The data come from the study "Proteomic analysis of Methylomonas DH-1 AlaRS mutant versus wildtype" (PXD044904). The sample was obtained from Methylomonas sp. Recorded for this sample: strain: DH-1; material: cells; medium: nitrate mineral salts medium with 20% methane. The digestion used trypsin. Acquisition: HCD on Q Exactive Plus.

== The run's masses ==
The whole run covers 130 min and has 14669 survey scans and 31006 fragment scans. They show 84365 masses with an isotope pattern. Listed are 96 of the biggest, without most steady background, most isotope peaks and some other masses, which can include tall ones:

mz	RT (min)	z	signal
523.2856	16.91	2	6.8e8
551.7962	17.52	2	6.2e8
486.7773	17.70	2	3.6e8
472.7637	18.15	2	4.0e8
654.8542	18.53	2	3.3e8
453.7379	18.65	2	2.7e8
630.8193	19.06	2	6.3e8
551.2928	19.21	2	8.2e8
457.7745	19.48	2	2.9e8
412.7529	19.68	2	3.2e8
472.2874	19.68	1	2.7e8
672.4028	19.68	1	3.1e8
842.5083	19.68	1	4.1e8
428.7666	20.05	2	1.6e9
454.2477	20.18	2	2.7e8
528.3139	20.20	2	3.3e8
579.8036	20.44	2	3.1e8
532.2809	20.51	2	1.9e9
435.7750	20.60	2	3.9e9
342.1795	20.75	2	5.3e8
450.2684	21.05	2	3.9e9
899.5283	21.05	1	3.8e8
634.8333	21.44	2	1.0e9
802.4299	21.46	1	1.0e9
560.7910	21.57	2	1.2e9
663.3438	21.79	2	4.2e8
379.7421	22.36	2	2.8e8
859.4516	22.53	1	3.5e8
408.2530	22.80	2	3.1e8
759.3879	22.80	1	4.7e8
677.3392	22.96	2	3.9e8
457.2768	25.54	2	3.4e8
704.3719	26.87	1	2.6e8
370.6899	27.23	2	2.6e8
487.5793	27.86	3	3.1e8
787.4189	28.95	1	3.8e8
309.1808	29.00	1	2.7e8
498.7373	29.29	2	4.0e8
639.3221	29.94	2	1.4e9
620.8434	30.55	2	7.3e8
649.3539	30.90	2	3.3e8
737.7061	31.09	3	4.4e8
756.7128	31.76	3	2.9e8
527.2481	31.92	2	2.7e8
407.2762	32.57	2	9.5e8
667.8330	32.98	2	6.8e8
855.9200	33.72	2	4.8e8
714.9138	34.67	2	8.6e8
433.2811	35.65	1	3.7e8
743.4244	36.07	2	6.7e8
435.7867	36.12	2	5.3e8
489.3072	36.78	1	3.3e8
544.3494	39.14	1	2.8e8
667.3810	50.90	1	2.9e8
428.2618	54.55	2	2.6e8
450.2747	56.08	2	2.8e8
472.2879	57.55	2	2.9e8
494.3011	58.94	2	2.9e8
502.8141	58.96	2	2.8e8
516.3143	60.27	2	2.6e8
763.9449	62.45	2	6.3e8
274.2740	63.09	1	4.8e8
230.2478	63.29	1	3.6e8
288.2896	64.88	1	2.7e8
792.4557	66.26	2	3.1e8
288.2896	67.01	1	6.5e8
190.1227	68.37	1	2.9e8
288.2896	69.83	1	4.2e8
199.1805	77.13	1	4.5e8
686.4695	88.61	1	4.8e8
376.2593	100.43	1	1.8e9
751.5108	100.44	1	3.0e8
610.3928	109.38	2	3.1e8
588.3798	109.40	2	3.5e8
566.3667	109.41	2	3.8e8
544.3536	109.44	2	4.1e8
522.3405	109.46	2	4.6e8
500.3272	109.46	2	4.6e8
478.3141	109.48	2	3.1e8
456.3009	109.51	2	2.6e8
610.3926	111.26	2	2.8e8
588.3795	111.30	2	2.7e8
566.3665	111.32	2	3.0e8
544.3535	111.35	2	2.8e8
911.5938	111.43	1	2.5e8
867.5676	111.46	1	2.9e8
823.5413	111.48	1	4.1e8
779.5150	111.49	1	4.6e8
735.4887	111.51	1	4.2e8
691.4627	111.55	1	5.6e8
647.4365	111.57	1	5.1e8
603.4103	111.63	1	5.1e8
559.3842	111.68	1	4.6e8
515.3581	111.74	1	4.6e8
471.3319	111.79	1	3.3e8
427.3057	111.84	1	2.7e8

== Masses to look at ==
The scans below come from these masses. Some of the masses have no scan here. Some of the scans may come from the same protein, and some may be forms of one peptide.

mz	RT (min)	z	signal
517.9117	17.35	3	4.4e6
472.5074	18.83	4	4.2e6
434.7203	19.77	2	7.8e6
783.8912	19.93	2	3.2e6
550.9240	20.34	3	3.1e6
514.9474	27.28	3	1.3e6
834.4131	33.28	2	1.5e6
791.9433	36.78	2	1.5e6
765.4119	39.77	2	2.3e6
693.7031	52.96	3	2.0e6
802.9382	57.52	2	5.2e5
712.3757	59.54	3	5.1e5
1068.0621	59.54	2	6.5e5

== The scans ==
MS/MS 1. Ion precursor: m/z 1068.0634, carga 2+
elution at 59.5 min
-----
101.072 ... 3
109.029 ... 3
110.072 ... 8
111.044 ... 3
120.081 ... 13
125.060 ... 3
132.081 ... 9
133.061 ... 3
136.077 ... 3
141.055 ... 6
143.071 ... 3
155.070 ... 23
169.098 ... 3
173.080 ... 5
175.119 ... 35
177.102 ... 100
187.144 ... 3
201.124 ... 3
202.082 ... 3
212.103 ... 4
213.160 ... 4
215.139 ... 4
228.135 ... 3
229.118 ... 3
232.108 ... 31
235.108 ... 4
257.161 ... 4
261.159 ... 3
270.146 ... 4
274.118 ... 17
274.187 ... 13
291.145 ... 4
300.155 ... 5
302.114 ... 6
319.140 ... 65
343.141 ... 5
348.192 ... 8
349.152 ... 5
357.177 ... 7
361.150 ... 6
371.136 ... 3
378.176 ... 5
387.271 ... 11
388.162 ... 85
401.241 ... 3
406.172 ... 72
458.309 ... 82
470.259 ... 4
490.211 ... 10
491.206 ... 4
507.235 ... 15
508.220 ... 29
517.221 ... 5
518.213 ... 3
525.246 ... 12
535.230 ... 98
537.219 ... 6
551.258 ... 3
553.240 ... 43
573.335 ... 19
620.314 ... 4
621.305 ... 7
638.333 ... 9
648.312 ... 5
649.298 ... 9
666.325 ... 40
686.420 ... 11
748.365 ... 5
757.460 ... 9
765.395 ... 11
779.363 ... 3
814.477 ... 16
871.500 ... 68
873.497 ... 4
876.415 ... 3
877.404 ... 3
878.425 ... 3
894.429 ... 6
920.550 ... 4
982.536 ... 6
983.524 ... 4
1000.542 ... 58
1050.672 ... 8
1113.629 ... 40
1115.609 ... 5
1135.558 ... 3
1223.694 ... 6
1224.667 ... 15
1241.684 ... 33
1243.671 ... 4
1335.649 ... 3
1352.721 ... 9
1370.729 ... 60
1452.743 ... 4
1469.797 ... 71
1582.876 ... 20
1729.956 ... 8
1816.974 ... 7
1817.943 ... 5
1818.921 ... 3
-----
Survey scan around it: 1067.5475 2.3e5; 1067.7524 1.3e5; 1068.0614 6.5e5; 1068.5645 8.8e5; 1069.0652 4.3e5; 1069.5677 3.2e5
First choice: (cam)-FNSFIVEQLEGGAIDALVR
P(correct): 0.65
Source protein: 6,7-dimethyl-8-ribityllumazine synthase (ribH, A0A177N470, Methylomonas koyamae), if the peptide is right
Peak labels:
- 175.12: y1
- 274.19: y2
- 387.27: y3
- 458.31: y4
- 573.34: y5
- 686.42: y6
- 757.46: y7
- 814.48: y8
- 871.50: y9
- 1000.54: y10
- 1113.63: y11
- 1241.68: y12
- 1370.73: y13
- 1469.80: y14
- 1582.88: y15
- 1729.96: y16
- 1816.97: y17
- 319.14: b2
- 406.17: b3
- 553.24: b4
- 666.33: b5
- 765.40: b6
- 894.43: b7
- 257.16: y2-NH3
- 982.54: y10-H2O
- 983.52: y10-NH3
- 1224.67: y12-NH3
- 1352.72: y13-H2O
- 302.11: b2-NH3
- 388.16: b3-H2O
- 535.23: b4-H2O
- 648.31: b5-H2O
- 649.30: b5-NH3
- 748.37: b6-NH3
- 877.40: b7-NH3
- 177.10: a1
- 291.15: a2
- 378.18: a3
- 525.25: a4
- 638.33: a5
- 201.12: int. VE-CO
- 202.08: int. NS
- 213.16: int. IV
- 229.12: int. VE
- 235.11: int. SF
- 261.16: int. FI
- 300.16: int. LEG
- 348.19: int. SFI
- 349.15: int. NSF
- 357.18: int. VEQ
- 470.26: int. IVEQ
- 101.07: Imm-Q
- 120.08: Imm-F

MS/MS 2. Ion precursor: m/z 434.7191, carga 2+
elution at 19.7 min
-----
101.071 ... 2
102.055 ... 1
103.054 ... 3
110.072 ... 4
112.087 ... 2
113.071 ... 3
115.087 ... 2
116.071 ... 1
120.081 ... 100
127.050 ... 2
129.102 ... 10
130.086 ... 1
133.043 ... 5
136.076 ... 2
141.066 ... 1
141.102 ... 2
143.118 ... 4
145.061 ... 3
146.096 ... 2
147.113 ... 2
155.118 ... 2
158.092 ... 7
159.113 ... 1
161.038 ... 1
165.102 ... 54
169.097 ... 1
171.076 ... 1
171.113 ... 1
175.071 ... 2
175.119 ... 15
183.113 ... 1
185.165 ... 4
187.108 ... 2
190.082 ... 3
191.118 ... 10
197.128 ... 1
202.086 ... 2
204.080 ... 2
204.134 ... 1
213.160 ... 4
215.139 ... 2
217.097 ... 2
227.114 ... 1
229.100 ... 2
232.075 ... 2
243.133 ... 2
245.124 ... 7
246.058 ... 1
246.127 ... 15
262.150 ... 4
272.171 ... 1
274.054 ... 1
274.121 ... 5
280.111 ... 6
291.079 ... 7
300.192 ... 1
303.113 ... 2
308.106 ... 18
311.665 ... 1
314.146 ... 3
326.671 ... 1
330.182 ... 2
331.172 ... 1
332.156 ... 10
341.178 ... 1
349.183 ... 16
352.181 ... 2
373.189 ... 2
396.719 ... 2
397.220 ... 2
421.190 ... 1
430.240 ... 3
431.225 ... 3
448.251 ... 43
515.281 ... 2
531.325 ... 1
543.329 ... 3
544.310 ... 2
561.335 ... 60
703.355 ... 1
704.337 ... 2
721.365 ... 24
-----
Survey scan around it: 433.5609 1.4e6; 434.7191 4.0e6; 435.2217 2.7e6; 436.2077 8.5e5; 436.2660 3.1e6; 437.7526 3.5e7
First choice: FC(cam)IVSSR
P(correct): 0.99
Source protein: 6,7-dimethyl-8-ribityllumazine synthase (ribH, A0A177N470, Methylomonas koyamae)
Peak labels:
- 175.12: y1
- 262.15: y2
- 349.18: y3
- 448.25: y4
- 561.34: y5
- 721.37: y6
- 308.11: b2
- 421.19: b3
- 158.09: y1-NH3
- 245.12: y2-NH3
- 331.17: y3-H2O
- 332.16: y3-NH3
- 430.24: y4-H2O
- 431.23: y4-NH3
- 543.33: y5-H2O
- 544.31: y5-NH3
- 703.36: y6-H2O
- 704.34: y6-NH3
- 352.18: y6-H2O^2+
- 280.11: a2
- 159.11: int. VS-CO
- 169.10: int. VS-H2O
- 175.07: int. SS
- 185.17: int. IV-CO
- 187.11: int. VS
- 213.16: int. IV
- 246.13: int. C(cam)I-CO
- 274.12: int. C(cam)I
- 300.19: int. IVS
- 373.19: int. C(cam)IV
- 112.09: Imm-R-NH3
- 120.08: Imm-F
- 133.04: Imm-C(cam)

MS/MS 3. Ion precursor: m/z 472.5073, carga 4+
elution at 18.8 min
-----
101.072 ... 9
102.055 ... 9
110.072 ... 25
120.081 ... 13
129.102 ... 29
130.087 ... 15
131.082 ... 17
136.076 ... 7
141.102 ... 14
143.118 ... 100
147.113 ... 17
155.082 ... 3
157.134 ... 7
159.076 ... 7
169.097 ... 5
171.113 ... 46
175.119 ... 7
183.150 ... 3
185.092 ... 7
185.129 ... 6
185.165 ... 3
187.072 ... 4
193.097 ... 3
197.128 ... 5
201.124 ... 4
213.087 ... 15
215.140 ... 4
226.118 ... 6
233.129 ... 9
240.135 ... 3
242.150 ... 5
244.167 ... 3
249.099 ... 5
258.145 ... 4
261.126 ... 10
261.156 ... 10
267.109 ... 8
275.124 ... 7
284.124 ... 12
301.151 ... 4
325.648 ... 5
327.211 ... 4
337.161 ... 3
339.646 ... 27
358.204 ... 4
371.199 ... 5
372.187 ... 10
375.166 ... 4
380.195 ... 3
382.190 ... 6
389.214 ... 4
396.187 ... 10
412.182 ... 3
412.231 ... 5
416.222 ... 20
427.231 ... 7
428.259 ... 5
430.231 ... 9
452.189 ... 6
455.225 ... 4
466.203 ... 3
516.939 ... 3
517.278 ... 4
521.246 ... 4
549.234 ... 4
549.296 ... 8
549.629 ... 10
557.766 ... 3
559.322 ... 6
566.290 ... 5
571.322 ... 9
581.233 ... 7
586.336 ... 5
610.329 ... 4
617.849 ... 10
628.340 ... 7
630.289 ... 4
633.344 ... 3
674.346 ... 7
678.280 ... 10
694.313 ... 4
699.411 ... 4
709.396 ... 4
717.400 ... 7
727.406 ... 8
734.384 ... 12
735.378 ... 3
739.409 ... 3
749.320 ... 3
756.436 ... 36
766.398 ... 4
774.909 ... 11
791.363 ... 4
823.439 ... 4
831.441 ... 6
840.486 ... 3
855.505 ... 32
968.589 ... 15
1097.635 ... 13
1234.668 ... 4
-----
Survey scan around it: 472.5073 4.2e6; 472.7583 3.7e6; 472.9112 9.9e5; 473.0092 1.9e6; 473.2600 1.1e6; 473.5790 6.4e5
First choice: AVAPDAQHEIVGIRPGEK
P(correct): 0.99
Source protein: UDP-N-acetylglucosamine 4,6-dehydratase (Inverting) (A1356_03030, A0A291IM23, Methylomonas koyamae)
Peak labels:
- 147.11: y1
- 430.23: y4
- 586.34: y5
- 699.41: y6
- 756.44: y7
- 855.51: y8
- 428.26: y8^2+
- 968.59: y9
- 1097.64: y10
- 617.85: y11^2+
- 412.23: y11^3+
- 717.40: y13^2+
- 774.91: y14^2+
- 516.94: y14^3+
- 823.44: y15^2+
- 549.30: y15^3+
- 171.11: b2
- 242.15: b3
- 566.29: b11^2+
- 129.10: y1-H2O
- 130.09: y1-NH3
- 258.15: y2-H2O
- 739.41: y7-NH3
- 766.40: y14-NH3^2+
- 143.12: a2
- 141.10: int. AP-CO
- 155.08: int. PG
- 159.08: int. DA-CO
- 169.10: int. AP
- 185.09: int. PD-CO
- 187.07: int. DA
- 213.09: int. PD
- 249.10: int. HE-H2O
- 267.11: int. HE
- 284.12: int. APD
- 337.16: int. AQH
- 380.20: int. HEI
- 412.18: int. PDAQ
- 452.19: int. DAQH
- 466.20: int. AQHE
- 678.28: int. PDAQHE
- 101.07: Imm-Q
- 102.06: Imm-E
- 110.07: Imm-H
- 517.28: y14^3+ isotope
- 549.63: y15^3+ isotope

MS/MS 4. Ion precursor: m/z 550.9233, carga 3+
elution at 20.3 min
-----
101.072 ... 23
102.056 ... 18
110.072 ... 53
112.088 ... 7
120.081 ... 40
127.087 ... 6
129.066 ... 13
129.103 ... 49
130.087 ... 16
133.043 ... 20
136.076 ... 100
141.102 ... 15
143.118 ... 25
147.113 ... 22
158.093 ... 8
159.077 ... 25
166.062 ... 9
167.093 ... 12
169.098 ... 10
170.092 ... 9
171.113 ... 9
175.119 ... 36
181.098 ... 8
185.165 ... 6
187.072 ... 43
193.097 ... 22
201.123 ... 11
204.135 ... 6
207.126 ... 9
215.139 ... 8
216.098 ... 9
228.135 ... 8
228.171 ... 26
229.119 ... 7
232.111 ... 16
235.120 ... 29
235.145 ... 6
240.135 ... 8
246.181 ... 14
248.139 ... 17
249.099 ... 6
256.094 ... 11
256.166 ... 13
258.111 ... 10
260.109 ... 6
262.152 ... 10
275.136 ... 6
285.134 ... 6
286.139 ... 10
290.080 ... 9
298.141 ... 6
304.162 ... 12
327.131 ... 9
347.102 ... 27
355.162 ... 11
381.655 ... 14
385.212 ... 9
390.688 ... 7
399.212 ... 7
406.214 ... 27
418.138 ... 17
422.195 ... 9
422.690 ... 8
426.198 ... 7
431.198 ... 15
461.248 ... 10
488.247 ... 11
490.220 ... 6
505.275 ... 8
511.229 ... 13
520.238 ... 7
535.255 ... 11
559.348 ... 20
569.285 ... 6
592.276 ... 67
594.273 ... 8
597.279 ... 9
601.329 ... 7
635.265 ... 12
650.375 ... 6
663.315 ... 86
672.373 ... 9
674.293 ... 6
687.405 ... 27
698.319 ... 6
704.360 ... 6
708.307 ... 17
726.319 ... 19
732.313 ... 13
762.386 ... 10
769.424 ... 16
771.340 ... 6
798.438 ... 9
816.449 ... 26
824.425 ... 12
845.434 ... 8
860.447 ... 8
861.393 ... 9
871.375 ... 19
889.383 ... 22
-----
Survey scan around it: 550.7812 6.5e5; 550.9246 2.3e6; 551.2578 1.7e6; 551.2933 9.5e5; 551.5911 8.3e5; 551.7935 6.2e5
First choice: GGTPHFEYVAGEC(cam)VK
P(correct): 0.99
Source protein: 6,7-dimethyl-8-ribityllumazine synthase (ribH, A0A177N470, Methylomonas koyamae)
Peak labels:
- 147.11: y1
- 246.18: y2
- 406.21: y3
- 535.26: y4
- 592.28: y5
- 663.32: y6
- 762.39: y7
- 216.10: b3
- 597.28: b6
- 726.32: b7
- 889.38: b8
- 129.10: y1-H2O
- 130.09: y1-NH3
- 228.17: y2-H2O
- 708.31: b7-H2O
- 871.38: b8-H2O
- 569.29: a6
- 861.39: a8
- 228.14: int. VAG
- 258.11: int. AGE
- 347.10: int. GEC(cam)
- 418.14: int. AGEC(cam)
- 511.23: int. PHFE
- 674.29: int. PHFEY
- 102.06: Imm-E
- 110.07: Imm-H
- 120.08: Imm-F
- 133.04: Imm-C(cam)
- 136.08: Imm-Y

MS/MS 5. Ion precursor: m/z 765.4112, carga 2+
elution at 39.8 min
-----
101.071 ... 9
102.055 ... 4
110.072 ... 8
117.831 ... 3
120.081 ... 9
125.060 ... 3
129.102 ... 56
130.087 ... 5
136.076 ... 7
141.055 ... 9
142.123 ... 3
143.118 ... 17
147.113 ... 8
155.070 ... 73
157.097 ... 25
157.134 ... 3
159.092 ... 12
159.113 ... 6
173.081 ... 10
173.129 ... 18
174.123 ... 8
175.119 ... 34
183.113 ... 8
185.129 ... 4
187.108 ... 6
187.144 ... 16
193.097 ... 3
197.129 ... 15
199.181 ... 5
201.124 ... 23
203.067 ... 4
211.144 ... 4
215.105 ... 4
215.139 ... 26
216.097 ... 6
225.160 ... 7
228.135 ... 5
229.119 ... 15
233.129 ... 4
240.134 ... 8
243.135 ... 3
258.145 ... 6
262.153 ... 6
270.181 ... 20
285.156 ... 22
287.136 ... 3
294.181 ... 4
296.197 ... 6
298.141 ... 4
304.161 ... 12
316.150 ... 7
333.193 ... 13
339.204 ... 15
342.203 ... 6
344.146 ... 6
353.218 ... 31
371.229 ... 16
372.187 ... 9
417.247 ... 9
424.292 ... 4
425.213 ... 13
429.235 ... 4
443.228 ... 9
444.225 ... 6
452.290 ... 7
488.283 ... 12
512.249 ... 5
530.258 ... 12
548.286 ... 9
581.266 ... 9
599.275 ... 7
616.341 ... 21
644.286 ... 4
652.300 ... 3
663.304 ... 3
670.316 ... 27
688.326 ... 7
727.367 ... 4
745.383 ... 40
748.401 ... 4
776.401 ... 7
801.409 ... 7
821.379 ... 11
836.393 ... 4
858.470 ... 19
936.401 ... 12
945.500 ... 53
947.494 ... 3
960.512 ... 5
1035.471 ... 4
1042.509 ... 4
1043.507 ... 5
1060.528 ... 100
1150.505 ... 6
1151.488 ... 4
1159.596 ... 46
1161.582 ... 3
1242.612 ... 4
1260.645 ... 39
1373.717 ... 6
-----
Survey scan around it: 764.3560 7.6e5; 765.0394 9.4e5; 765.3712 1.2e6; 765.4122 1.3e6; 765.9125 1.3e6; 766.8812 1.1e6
First choice: GVLTVDSIEQAIER
P(correct): 0.99
Source protein: 6,7-dimethyl-8-ribityllumazine synthase (ribH, A0A177N470, Methylomonas koyamae)
Peak labels:
- 175.12: y1
- 304.16: y2
- 417.25: y3
- 488.28: y4
- 616.34: y5
- 745.38: y6
- 858.47: y7
- 945.50: y8
- 1060.53: y9
- 1159.60: y10
- 1260.65: y11
- 1373.72: y12
- 157.10: b2
- 270.18: b3
- 371.23: b4
- 287.14: y2-NH3
- 727.37: y6-H2O
- 1042.51: y9-H2O
- 1043.51: y9-NH3
- 353.22: b4-H2O
- 452.29: b5-H2O
- 129.10: a2
- 157.13: int. AI-CO
- 173.13: int. TV-CO
- 183.11: int. TV-H2O
- 185.13: int. AI
- 187.14: int. LT-CO
- 197.13: int. LT-H2O
- 201.12: int. TV
- 203.07: int. DS
- 215.14: int. LT
- 243.14: int. IE
- 298.14: int. TVD-H2O
- 316.15: int. TVD
- 429.24: int. LTVD
- 101.07: Imm-Q
- 102.06: Imm-E

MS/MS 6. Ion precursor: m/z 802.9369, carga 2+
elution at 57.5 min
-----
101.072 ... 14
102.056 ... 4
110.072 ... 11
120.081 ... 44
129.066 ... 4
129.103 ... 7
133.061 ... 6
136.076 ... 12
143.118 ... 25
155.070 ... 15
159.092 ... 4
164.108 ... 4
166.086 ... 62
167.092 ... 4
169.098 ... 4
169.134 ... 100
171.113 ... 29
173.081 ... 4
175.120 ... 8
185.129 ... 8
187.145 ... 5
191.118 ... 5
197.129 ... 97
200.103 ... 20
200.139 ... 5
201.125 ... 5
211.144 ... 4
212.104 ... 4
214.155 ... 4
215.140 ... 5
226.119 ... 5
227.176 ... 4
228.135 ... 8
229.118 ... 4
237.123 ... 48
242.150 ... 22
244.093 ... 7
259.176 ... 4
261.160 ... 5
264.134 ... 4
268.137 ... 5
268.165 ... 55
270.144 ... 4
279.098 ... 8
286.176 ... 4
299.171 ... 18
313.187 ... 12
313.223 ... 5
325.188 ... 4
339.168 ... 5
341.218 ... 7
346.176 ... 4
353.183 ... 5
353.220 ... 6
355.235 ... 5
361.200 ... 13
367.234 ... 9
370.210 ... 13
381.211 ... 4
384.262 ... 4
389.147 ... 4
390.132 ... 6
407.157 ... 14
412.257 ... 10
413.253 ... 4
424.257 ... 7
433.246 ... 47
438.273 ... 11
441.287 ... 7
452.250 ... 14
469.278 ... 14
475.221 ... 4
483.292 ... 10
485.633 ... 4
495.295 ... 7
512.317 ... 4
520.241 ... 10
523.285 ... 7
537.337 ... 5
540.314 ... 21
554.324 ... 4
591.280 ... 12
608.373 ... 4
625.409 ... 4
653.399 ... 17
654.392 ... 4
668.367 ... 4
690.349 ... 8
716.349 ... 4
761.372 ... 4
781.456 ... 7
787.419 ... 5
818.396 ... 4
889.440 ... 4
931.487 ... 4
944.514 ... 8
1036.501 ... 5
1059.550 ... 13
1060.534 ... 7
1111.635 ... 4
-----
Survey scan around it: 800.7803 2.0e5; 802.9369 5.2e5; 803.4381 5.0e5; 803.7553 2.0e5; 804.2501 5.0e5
First choice: GIAQVALQYDIPVAF
P(correct): 0.99
Source protein: 6,7-dimethyl-8-ribityllumazine synthase (ribH, A0A177N470, Methylomonas koyamae)
Peak labels:
- 166.09: y1
- 237.12: y2
- 433.25: y4
- 171.11: b2
- 242.15: b3
- 370.21: b4
- 469.28: b5
- 540.31: b6
- 653.40: b7
- 781.46: b8
- 944.51: b9
- 1059.55: b10
- 353.18: b4-NH3
- 452.25: b5-NH3
- 523.29: b6-NH3
- 143.12: a2
- 214.16: a3
- 512.32: a6
- 625.41: a7
- 268.17: int. PVA
- 299.17: int. AQV
- 313.19: int. IAQ
- 407.16: int. QYD
- 412.26: int. IAQV
- 520.24: int. LQYD
- 101.07: Imm-Q
- 120.08: Imm-F
- 136.08: Imm-Y
- 167.09: y1 isotope

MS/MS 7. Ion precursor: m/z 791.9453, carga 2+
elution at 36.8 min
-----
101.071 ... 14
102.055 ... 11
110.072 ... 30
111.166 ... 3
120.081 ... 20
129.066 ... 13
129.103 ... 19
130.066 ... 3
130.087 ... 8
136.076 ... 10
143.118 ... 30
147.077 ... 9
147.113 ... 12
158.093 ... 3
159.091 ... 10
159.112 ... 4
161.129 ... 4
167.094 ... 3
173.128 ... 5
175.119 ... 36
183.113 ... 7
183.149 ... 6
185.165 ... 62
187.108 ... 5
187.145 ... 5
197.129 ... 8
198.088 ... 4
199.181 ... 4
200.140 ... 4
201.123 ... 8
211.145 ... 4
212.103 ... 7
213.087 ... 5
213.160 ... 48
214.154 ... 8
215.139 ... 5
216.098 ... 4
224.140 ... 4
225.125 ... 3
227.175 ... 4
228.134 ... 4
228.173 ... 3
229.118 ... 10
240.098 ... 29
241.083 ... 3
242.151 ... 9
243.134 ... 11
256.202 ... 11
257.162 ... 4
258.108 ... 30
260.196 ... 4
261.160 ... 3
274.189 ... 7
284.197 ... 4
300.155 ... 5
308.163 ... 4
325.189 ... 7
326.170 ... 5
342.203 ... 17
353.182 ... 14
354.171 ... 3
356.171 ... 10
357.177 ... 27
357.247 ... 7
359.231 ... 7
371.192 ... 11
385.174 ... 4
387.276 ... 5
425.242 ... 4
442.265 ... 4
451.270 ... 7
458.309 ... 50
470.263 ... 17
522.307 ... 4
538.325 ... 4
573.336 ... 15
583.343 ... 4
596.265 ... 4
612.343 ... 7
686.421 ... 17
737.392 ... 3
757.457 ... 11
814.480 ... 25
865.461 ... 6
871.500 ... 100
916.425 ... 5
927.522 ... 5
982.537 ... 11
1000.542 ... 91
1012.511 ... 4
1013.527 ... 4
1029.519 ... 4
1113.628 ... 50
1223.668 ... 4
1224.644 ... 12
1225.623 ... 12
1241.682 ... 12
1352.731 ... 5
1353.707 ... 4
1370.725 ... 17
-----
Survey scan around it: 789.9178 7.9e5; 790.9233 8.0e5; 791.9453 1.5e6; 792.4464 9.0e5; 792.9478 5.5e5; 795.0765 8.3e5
First choice: IVEQLEGGAIDALVR
P(correct): 0.99
Source protein: 6,7-dimethyl-8-ribityllumazine synthase (ribH, A0A177N470, Methylomonas koyamae)
Peak labels:
- 175.12: y1
- 274.19: y2
- 387.28: y3
- 458.31: y4
- 573.34: y5
- 686.42: y6
- 757.46: y7
- 814.48: y8
- 871.50: y9
- 1000.54: y10
- 1113.63: y11
- 1241.68: y12
- 1370.73: y13
- 213.16: b2
- 342.20: b3
- 470.26: b4
- 583.34: b5
- 158.09: y1-NH3
- 257.16: y2-NH3
- 982.54: y10-H2O
- 1223.67: y12-H2O
- 612.34: y12-H2O^2+
- 1353.71: y13-NH3
- 185.17: a2
- 442.27: a4
- 129.07: int. GA
- 201.12: int. VE-CO
- 214.15: int. QL-CO
- 215.14: int. LE-CO
- 225.13: int. LE-H2O
- 229.12: int. VE
- 240.10: int. EQ-H2O
- 242.15: int. QL
- 243.13: int. LE
- 258.11: int. EQ
- 284.20: int. ALV
- 300.16: int. LEG
- 353.18: int. EQL-H2O
- 357.18: int. VEQ
- 371.19: int. EQL
- 101.07: Imm-Q
- 102.06: Imm-E

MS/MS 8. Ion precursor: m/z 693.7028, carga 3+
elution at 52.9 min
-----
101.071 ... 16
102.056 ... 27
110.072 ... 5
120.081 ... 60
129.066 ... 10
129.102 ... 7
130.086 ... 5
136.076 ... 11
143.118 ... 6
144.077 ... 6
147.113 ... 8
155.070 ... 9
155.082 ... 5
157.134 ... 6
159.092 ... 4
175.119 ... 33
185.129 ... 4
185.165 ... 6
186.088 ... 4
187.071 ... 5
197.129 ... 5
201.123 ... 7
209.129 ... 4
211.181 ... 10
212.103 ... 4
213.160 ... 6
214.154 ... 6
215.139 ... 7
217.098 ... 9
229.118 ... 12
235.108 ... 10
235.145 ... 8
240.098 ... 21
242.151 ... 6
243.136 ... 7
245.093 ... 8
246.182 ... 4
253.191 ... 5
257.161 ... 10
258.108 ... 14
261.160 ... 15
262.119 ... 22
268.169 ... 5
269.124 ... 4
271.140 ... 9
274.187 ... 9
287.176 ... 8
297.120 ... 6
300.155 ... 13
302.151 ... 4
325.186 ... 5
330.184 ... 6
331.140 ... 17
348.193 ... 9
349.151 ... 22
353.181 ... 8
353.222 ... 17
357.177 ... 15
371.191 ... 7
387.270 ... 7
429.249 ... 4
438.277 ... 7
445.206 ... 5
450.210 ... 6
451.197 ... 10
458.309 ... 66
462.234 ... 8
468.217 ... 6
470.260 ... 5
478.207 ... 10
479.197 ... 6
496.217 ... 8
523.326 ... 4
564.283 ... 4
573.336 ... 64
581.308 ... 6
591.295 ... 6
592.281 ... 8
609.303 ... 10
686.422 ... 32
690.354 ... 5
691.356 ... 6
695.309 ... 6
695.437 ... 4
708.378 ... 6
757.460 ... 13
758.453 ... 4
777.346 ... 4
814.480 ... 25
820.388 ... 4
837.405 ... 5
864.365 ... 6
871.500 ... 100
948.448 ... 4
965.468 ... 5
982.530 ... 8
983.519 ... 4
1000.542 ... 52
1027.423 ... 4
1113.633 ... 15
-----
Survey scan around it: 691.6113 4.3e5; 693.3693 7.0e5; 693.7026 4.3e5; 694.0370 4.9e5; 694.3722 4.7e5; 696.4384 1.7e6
First choice: FNSFIVEQLEGGAIDALVR isolated at M+1
P(correct): 0.99
Source protein: 6,7-dimethyl-8-ribityllumazine synthase (ribH, A0A177N470, Methylomonas koyamae)
Peak labels:
- 175.12: y1
- 274.19: y2
- 387.27: y3
- 458.31: y4
- 573.34: y5
- 287.18: y5^2+
- 686.42: y6
- 757.46: y7
- 814.48: y8
- 871.50: y9
- 1000.54: y10
- 1113.63: y11
- 262.12: b2
- 349.15: b3
- 496.22: b4
- 609.30: b5
- 708.38: b6
- 837.41: b7
- 965.47: b8
- 257.16: y2-NH3
- 982.53: y10-H2O
- 983.52: y10-NH3
- 245.09: b2-NH3
- 331.14: b3-H2O
- 478.21: b4-H2O
- 479.20: b4-NH3
- 591.30: b5-H2O
- 592.28: b5-NH3
- 690.35: b6-H2O
- 820.39: b7-NH3
- 948.45: b8-NH3
- 581.31: a5
- 129.07: int. GA
- 157.13: int. AI-CO
- 185.13: int. AI
- 185.17: int. IV-CO
- 186.09: int. GGA
- 187.07: int. EG
- 201.12: int. VE-CO
- 213.16: int. IV
- 214.15: int. QL-CO
- 215.14: int. LE-CO
- 217.10: int. SF-H2O
- 229.12: int. VE
- 235.11: int. SF
- 240.10: int. EQ-H2O
- 242.15: int. QL
- 243.14: int. LE
- 258.11: int. EQ
- 261.16: int. FI
- 300.16: int. LEG
- 330.18: int. SFI-H2O
- 348.19: int. SFI
- 353.18: int. EQL-H2O
- 357.18: int. VEQ
- 371.19: int. EQL
- 462.23: int. NSFI
- 470.26: int. IVEQ
- 101.07: Imm-Q
- 102.06: Imm-E
- 120.08: Imm-F
- 691.36: b6-H2O isotope

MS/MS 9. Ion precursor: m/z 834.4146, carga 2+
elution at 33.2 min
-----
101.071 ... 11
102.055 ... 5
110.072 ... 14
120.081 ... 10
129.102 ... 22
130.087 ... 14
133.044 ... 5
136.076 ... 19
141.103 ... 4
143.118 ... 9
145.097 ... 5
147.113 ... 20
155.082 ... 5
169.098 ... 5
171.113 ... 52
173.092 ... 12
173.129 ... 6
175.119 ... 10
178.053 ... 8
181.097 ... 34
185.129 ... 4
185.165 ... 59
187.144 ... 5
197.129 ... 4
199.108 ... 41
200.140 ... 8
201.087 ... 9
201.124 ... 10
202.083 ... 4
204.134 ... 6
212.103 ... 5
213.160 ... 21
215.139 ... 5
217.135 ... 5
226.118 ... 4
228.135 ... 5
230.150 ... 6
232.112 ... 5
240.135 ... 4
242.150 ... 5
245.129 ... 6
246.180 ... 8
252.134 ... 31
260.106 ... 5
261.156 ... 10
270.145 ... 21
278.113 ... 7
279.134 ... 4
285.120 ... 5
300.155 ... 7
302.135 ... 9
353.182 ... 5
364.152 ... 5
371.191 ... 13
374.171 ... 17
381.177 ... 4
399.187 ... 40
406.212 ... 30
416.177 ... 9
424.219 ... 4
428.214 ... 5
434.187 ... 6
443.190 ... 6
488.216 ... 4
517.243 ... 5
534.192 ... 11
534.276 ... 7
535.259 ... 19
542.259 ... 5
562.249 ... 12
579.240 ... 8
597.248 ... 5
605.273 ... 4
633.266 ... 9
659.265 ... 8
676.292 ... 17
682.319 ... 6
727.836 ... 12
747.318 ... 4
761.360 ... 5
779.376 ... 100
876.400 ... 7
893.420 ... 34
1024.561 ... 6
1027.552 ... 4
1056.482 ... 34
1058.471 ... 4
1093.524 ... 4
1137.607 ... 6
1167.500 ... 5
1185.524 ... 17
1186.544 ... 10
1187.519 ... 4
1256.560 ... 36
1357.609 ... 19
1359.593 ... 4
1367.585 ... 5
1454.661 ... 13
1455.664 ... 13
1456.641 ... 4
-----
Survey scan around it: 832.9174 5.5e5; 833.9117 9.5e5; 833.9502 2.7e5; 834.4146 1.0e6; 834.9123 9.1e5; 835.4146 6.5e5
First choice: IVPTAEYNPFEC(cam)VK isolated at M+1
P(correct): 0.99
Source protein: UDP-N-acetylglucosamine 4,6-dehydratase (Inverting) (A1356_03030, A0A291IM23, Methylomonas koyamae)
Peak labels:
- 147.11: y1
- 246.18: y2
- 406.21: y3
- 535.26: y4
- 682.32: y5
- 779.38: y6
- 893.42: y7
- 1056.48: y8
- 1185.52: y9
- 1256.56: y10
- 1357.61: y11
- 1454.66: y12
- 727.84: y12^2+
- 213.16: b2
- 129.10: y1-H2O
- 130.09: y1-NH3
- 517.24: y4-H2O
- 761.36: y6-H2O
- 185.17: a2
- 145.10: int. TA-CO
- 155.08: int. TA-H2O
- 171.11: int. PT-CO
- 173.09: int. TA
- 181.10: int. PT-H2O
- 197.13: int. VP
- 199.11: int. PT
- 201.09: int. AE
- 212.10: int. NP
- 217.14: int. PF-CO
- 232.11: int. C(cam)V-CO
- 245.13: int. PF
- 252.13: int. PTA-H2O
- 260.11: int. C(cam)V
- 270.15: int. PTA
- 278.11: int. YN
- 302.14: int. TAE
- 364.15: int. AEY
- 374.17: int. PFE
- 399.19: int. PTAE
- 488.22: int. NPFE
- 562.25: int. PTAEY
- 633.27: int. PFEC(cam)V
- 676.29: int. PTAEYN
- 102.06: Imm-E
- 120.08: Imm-F
- 133.04: Imm-C(cam)
- 136.08: Imm-Y
- 1455.66: y12 isotope

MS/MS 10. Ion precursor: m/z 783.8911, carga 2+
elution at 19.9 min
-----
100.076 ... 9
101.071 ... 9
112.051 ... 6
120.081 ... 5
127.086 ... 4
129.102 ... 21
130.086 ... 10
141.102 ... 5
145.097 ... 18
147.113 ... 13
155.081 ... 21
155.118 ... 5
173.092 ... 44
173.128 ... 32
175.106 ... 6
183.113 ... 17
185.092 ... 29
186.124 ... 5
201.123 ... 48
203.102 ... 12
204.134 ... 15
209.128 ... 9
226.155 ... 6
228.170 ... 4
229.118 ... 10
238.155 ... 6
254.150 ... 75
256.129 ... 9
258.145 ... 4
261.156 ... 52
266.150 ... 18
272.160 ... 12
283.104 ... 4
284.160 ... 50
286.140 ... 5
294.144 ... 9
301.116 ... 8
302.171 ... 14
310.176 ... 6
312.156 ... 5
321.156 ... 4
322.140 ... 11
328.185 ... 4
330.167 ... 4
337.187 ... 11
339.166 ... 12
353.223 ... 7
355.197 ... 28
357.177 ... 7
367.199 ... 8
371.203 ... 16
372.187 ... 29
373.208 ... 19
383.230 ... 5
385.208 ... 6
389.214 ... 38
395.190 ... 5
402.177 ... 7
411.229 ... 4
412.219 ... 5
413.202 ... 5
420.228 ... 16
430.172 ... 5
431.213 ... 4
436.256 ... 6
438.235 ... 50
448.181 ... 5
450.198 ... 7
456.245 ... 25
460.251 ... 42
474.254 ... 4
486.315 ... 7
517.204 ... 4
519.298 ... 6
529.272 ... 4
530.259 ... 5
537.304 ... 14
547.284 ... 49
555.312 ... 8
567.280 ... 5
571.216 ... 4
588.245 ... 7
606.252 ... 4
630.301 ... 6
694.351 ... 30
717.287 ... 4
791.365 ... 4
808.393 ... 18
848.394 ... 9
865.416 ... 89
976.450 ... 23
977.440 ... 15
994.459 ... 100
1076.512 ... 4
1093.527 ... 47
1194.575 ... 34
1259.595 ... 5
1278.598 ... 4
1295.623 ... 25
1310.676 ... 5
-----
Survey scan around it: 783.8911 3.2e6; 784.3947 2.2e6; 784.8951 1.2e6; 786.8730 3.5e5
First choice: ATVTTVEGNFSAQGGK
P(correct): 0.99
Source protein: 6,7-dimethyl-8-ribityllumazine synthase (ribH, A0A177N470, Methylomonas koyamae)
Peak labels:
- 147.11: y1
- 204.13: y2
- 261.16: y3
- 389.21: y4
- 460.25: y5
- 547.28: y6
- 694.35: y7
- 808.39: y8
- 865.42: y9
- 994.46: y10
- 1093.53: y11
- 1194.58: y12
- 1295.62: y13
- 173.09: b2
- 272.16: b3
- 373.21: b4
- 474.25: b5
- 129.10: y1-H2O
- 130.09: y1-NH3
- 186.12: y2-H2O
- 371.20: y4-H2O
- 372.19: y4-NH3
- 529.27: y6-H2O
- 530.26: y6-NH3
- 791.37: y8-NH3
- 848.39: y9-NH3
- 976.45: y10-H2O
- 977.44: y10-NH3
- 1278.60: y13-NH3
- 155.08: b2-H2O
- 254.15: b3-H2O
- 355.20: b4-H2O
- 456.25: b5-H2O
- 555.31: b6-H2O
- 145.10: a2
- 173.13: int. TV-CO
- 175.11: int. TT-CO
- 183.11: int. TV-H2O
- 185.09: int. TT-H2O
- 201.12: int. TV
- 203.10: int. TT
- 229.12: int. VE
- 283.10: int. EGN-H2O
- 284.16: int. TVT-H2O
- 286.14: int. VEG
- 301.12: int. EGN
- 302.17: int. TVT
- 312.16: int. TVE-H2O
- 330.17: int. TVE
- 431.21: int. TTVE
- 448.18: int. EGNF
- 101.07: Imm-Q
- 120.08: Imm-F

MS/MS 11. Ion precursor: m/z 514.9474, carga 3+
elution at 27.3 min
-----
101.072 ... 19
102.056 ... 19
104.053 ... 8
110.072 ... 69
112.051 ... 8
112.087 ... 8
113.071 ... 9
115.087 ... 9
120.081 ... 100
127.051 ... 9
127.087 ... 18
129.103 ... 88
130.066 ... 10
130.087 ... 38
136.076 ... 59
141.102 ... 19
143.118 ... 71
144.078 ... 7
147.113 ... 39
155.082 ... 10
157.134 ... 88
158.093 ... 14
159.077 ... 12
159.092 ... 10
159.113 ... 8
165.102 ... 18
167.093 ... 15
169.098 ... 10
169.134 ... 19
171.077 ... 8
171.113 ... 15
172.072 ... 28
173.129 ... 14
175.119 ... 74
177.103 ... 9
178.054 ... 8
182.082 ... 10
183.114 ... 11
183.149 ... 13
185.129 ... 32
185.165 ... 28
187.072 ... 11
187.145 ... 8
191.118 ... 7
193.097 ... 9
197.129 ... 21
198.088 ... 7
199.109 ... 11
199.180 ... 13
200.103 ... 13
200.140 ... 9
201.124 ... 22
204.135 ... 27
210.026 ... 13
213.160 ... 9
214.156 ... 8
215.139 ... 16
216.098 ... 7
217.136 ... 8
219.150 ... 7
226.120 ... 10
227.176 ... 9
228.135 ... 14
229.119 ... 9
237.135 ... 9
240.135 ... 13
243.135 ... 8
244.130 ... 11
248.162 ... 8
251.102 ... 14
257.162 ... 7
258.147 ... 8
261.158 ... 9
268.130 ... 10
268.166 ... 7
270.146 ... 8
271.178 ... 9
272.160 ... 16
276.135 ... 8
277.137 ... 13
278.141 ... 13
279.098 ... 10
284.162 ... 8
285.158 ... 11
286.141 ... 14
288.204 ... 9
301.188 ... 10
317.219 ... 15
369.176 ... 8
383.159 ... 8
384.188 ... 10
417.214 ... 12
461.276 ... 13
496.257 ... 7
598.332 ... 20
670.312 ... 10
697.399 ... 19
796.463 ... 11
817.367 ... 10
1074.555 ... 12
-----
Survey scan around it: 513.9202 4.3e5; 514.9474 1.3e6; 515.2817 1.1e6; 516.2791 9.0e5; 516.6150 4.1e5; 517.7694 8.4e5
First choice: ALNGIDYVVHAAATK
P(correct): 0.98
Source protein: UDP-N-acetylglucosamine 4,6-dehydratase (Inverting) (A1356_03030, A0A291IM23, Methylomonas koyamae)
Peak labels:
- 147.11: y1
- 248.16: y2
- 461.28: y5
- 598.33: y6
- 697.40: y7
- 796.46: y8
- 1074.56: y10
- 185.13: b2
- 129.10: y1-H2O
- 130.09: y1-NH3
- 301.19: y3-H2O
- 157.13: a2
- 271.18: a3
- 226.12: int. AAT-H2O
- 244.13: int. AAT
- 285.16: int. LNG
- 286.14: int. GID
- 110.07: Imm-H
- 136.08: Imm-Y

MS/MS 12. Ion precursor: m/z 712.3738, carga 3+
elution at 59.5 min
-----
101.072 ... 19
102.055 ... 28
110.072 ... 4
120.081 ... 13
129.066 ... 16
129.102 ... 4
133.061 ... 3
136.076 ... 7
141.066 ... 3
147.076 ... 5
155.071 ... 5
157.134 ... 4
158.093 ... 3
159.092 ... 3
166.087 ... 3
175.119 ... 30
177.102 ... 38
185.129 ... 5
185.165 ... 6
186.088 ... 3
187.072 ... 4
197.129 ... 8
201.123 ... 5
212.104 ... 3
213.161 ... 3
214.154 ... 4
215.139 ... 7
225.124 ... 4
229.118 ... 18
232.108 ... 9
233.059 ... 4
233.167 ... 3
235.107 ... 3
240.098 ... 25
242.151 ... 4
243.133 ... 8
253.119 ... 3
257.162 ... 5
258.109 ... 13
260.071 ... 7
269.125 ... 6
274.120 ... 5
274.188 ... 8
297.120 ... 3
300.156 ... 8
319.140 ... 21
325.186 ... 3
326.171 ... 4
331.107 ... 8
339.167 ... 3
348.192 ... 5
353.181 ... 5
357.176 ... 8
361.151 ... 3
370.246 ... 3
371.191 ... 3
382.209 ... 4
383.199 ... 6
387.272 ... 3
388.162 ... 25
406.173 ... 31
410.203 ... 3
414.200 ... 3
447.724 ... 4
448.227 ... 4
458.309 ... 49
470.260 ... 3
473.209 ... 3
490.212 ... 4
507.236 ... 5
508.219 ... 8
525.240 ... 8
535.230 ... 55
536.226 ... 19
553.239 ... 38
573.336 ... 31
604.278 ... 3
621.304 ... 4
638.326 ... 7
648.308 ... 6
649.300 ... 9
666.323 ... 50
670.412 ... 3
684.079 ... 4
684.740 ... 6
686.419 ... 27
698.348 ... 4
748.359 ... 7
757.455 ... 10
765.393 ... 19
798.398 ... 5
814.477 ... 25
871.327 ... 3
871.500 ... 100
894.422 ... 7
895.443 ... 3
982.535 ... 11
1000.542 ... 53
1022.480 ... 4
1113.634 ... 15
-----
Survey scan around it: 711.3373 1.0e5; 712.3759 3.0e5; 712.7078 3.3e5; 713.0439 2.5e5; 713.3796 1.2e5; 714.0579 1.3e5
Relative to scan 7, the neutral mass is about 552.22 Da heavier. Shared peaks include scan 7's y4, y5, y6, y7, y8, y9, y10 and y11. Moved by the same mass: that scan's b2 to 765.39 (b6 here).
First choice: (cam)-FNSFIVEQLEGGAIDALVR
P(correct): 0.75
Source protein: 6,7-dimethyl-8-ribityllumazine synthase (ribH, A0A177N470, Methylomonas koyamae), if the peptide is right
Peak labels:
- 175.12: y1
- 274.19: y2
- 387.27: y3
- 458.31: y4
- 573.34: y5
- 686.42: y6
- 757.46: y7
- 814.48: y8
- 871.50: y9
- 1000.54: y10
- 1113.63: y11
- 319.14: b2
- 406.17: b3
- 553.24: b4
- 666.32: b5
- 765.39: b6
- 158.09: y1-NH3
- 257.16: y2-NH3
- 370.25: y3-NH3
- 982.54: y10-H2O
- 388.16: b3-H2O
- 535.23: b4-H2O
- 648.31: b5-H2O
- 649.30: b5-NH3
- 177.10: a1
- 638.33: a5
- 129.07: int. GA
- 157.13: int. AI-CO
- 185.13: int. AI
- 185.17: int. IV-CO
- 186.09: int. GGA
- 187.07: int. EG
- 201.12: int. VE-CO
- 213.16: int. IV
- 214.15: int. QL-CO
- 215.14: int. LE-CO
- 225.12: int. LE-H2O
- 229.12: int. VE
- 235.11: int. SF
- 240.10: int. EQ-H2O
- 242.15: int. QL
- 243.13: int. LE
- 258.11: int. EQ
- 300.16: int. LEG
- 339.17: int. VEQ-H2O
- 348.19: int. SFI
- 353.18: int. EQL-H2O
- 357.18: int. VEQ
- 371.19: int. EQL
- 470.26: int. IVEQ
- 101.07: Imm-Q
- 102.06: Imm-E
- 120.08: Imm-F

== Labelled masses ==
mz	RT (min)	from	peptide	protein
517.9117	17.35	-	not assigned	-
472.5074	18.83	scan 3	AVAPDAQHEIVGIRPGEK	UDP-N-acetylglucosamine 4,6-dehydratase (Inverting) (A0A291IM23)
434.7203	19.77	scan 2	FC(cam)IVSSR	ribH
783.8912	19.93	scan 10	ATVTTVEGNFSAQGGK	ribH
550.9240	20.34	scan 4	GGTPHFEYVAGEC(cam)VK	ribH
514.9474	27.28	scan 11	ALNGIDYVVHAAATK	UDP-N-acetylglucosamine 4,6-dehydratase (Inverting) (A0A291IM23)
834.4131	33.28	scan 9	IVPTAEYNPFEC(cam)VK isolated at M+1	UDP-N-acetylglucosamine 4,6-dehydratase (Inverting) (A0A291IM23)
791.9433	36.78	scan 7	IVEQLEGGAIDALVR	ribH
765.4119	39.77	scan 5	GVLTVDSIEQAIER	ribH
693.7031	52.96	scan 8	FNSFIVEQLEGGAIDALVR isolated at M+1	ribH
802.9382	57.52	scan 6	GIAQVALQYDIPVAF	ribH
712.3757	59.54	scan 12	(cam)-FNSFIVEQLEGGAIDALVR (uncertain)	ribH, if the peptide is right
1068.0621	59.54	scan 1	(cam)-FNSFIVEQLEGGAIDALVR (uncertain)	ribH, if the peptide is right

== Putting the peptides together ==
- Scans 2, 4, 5, 6, 7, 8 and 10: 7 peptides of 6,7-dimethyl-8-ribityllumazine synthase (ribH, A0A177N470, Methylomonas koyamae). These scans cover residues 2-43 and 87-130 of its 162 residues. Scans 1 and 12 may belong here too.
- Scans 3, 9 and 11: 3 peptides of UDP-N-acetylglucosamine 4,6-dehydratase (Inverting) (A1356_03030, A0A291IM23, Methylomonas koyamae). These scans cover residues 72-100 and 238-255 of its 332 residues.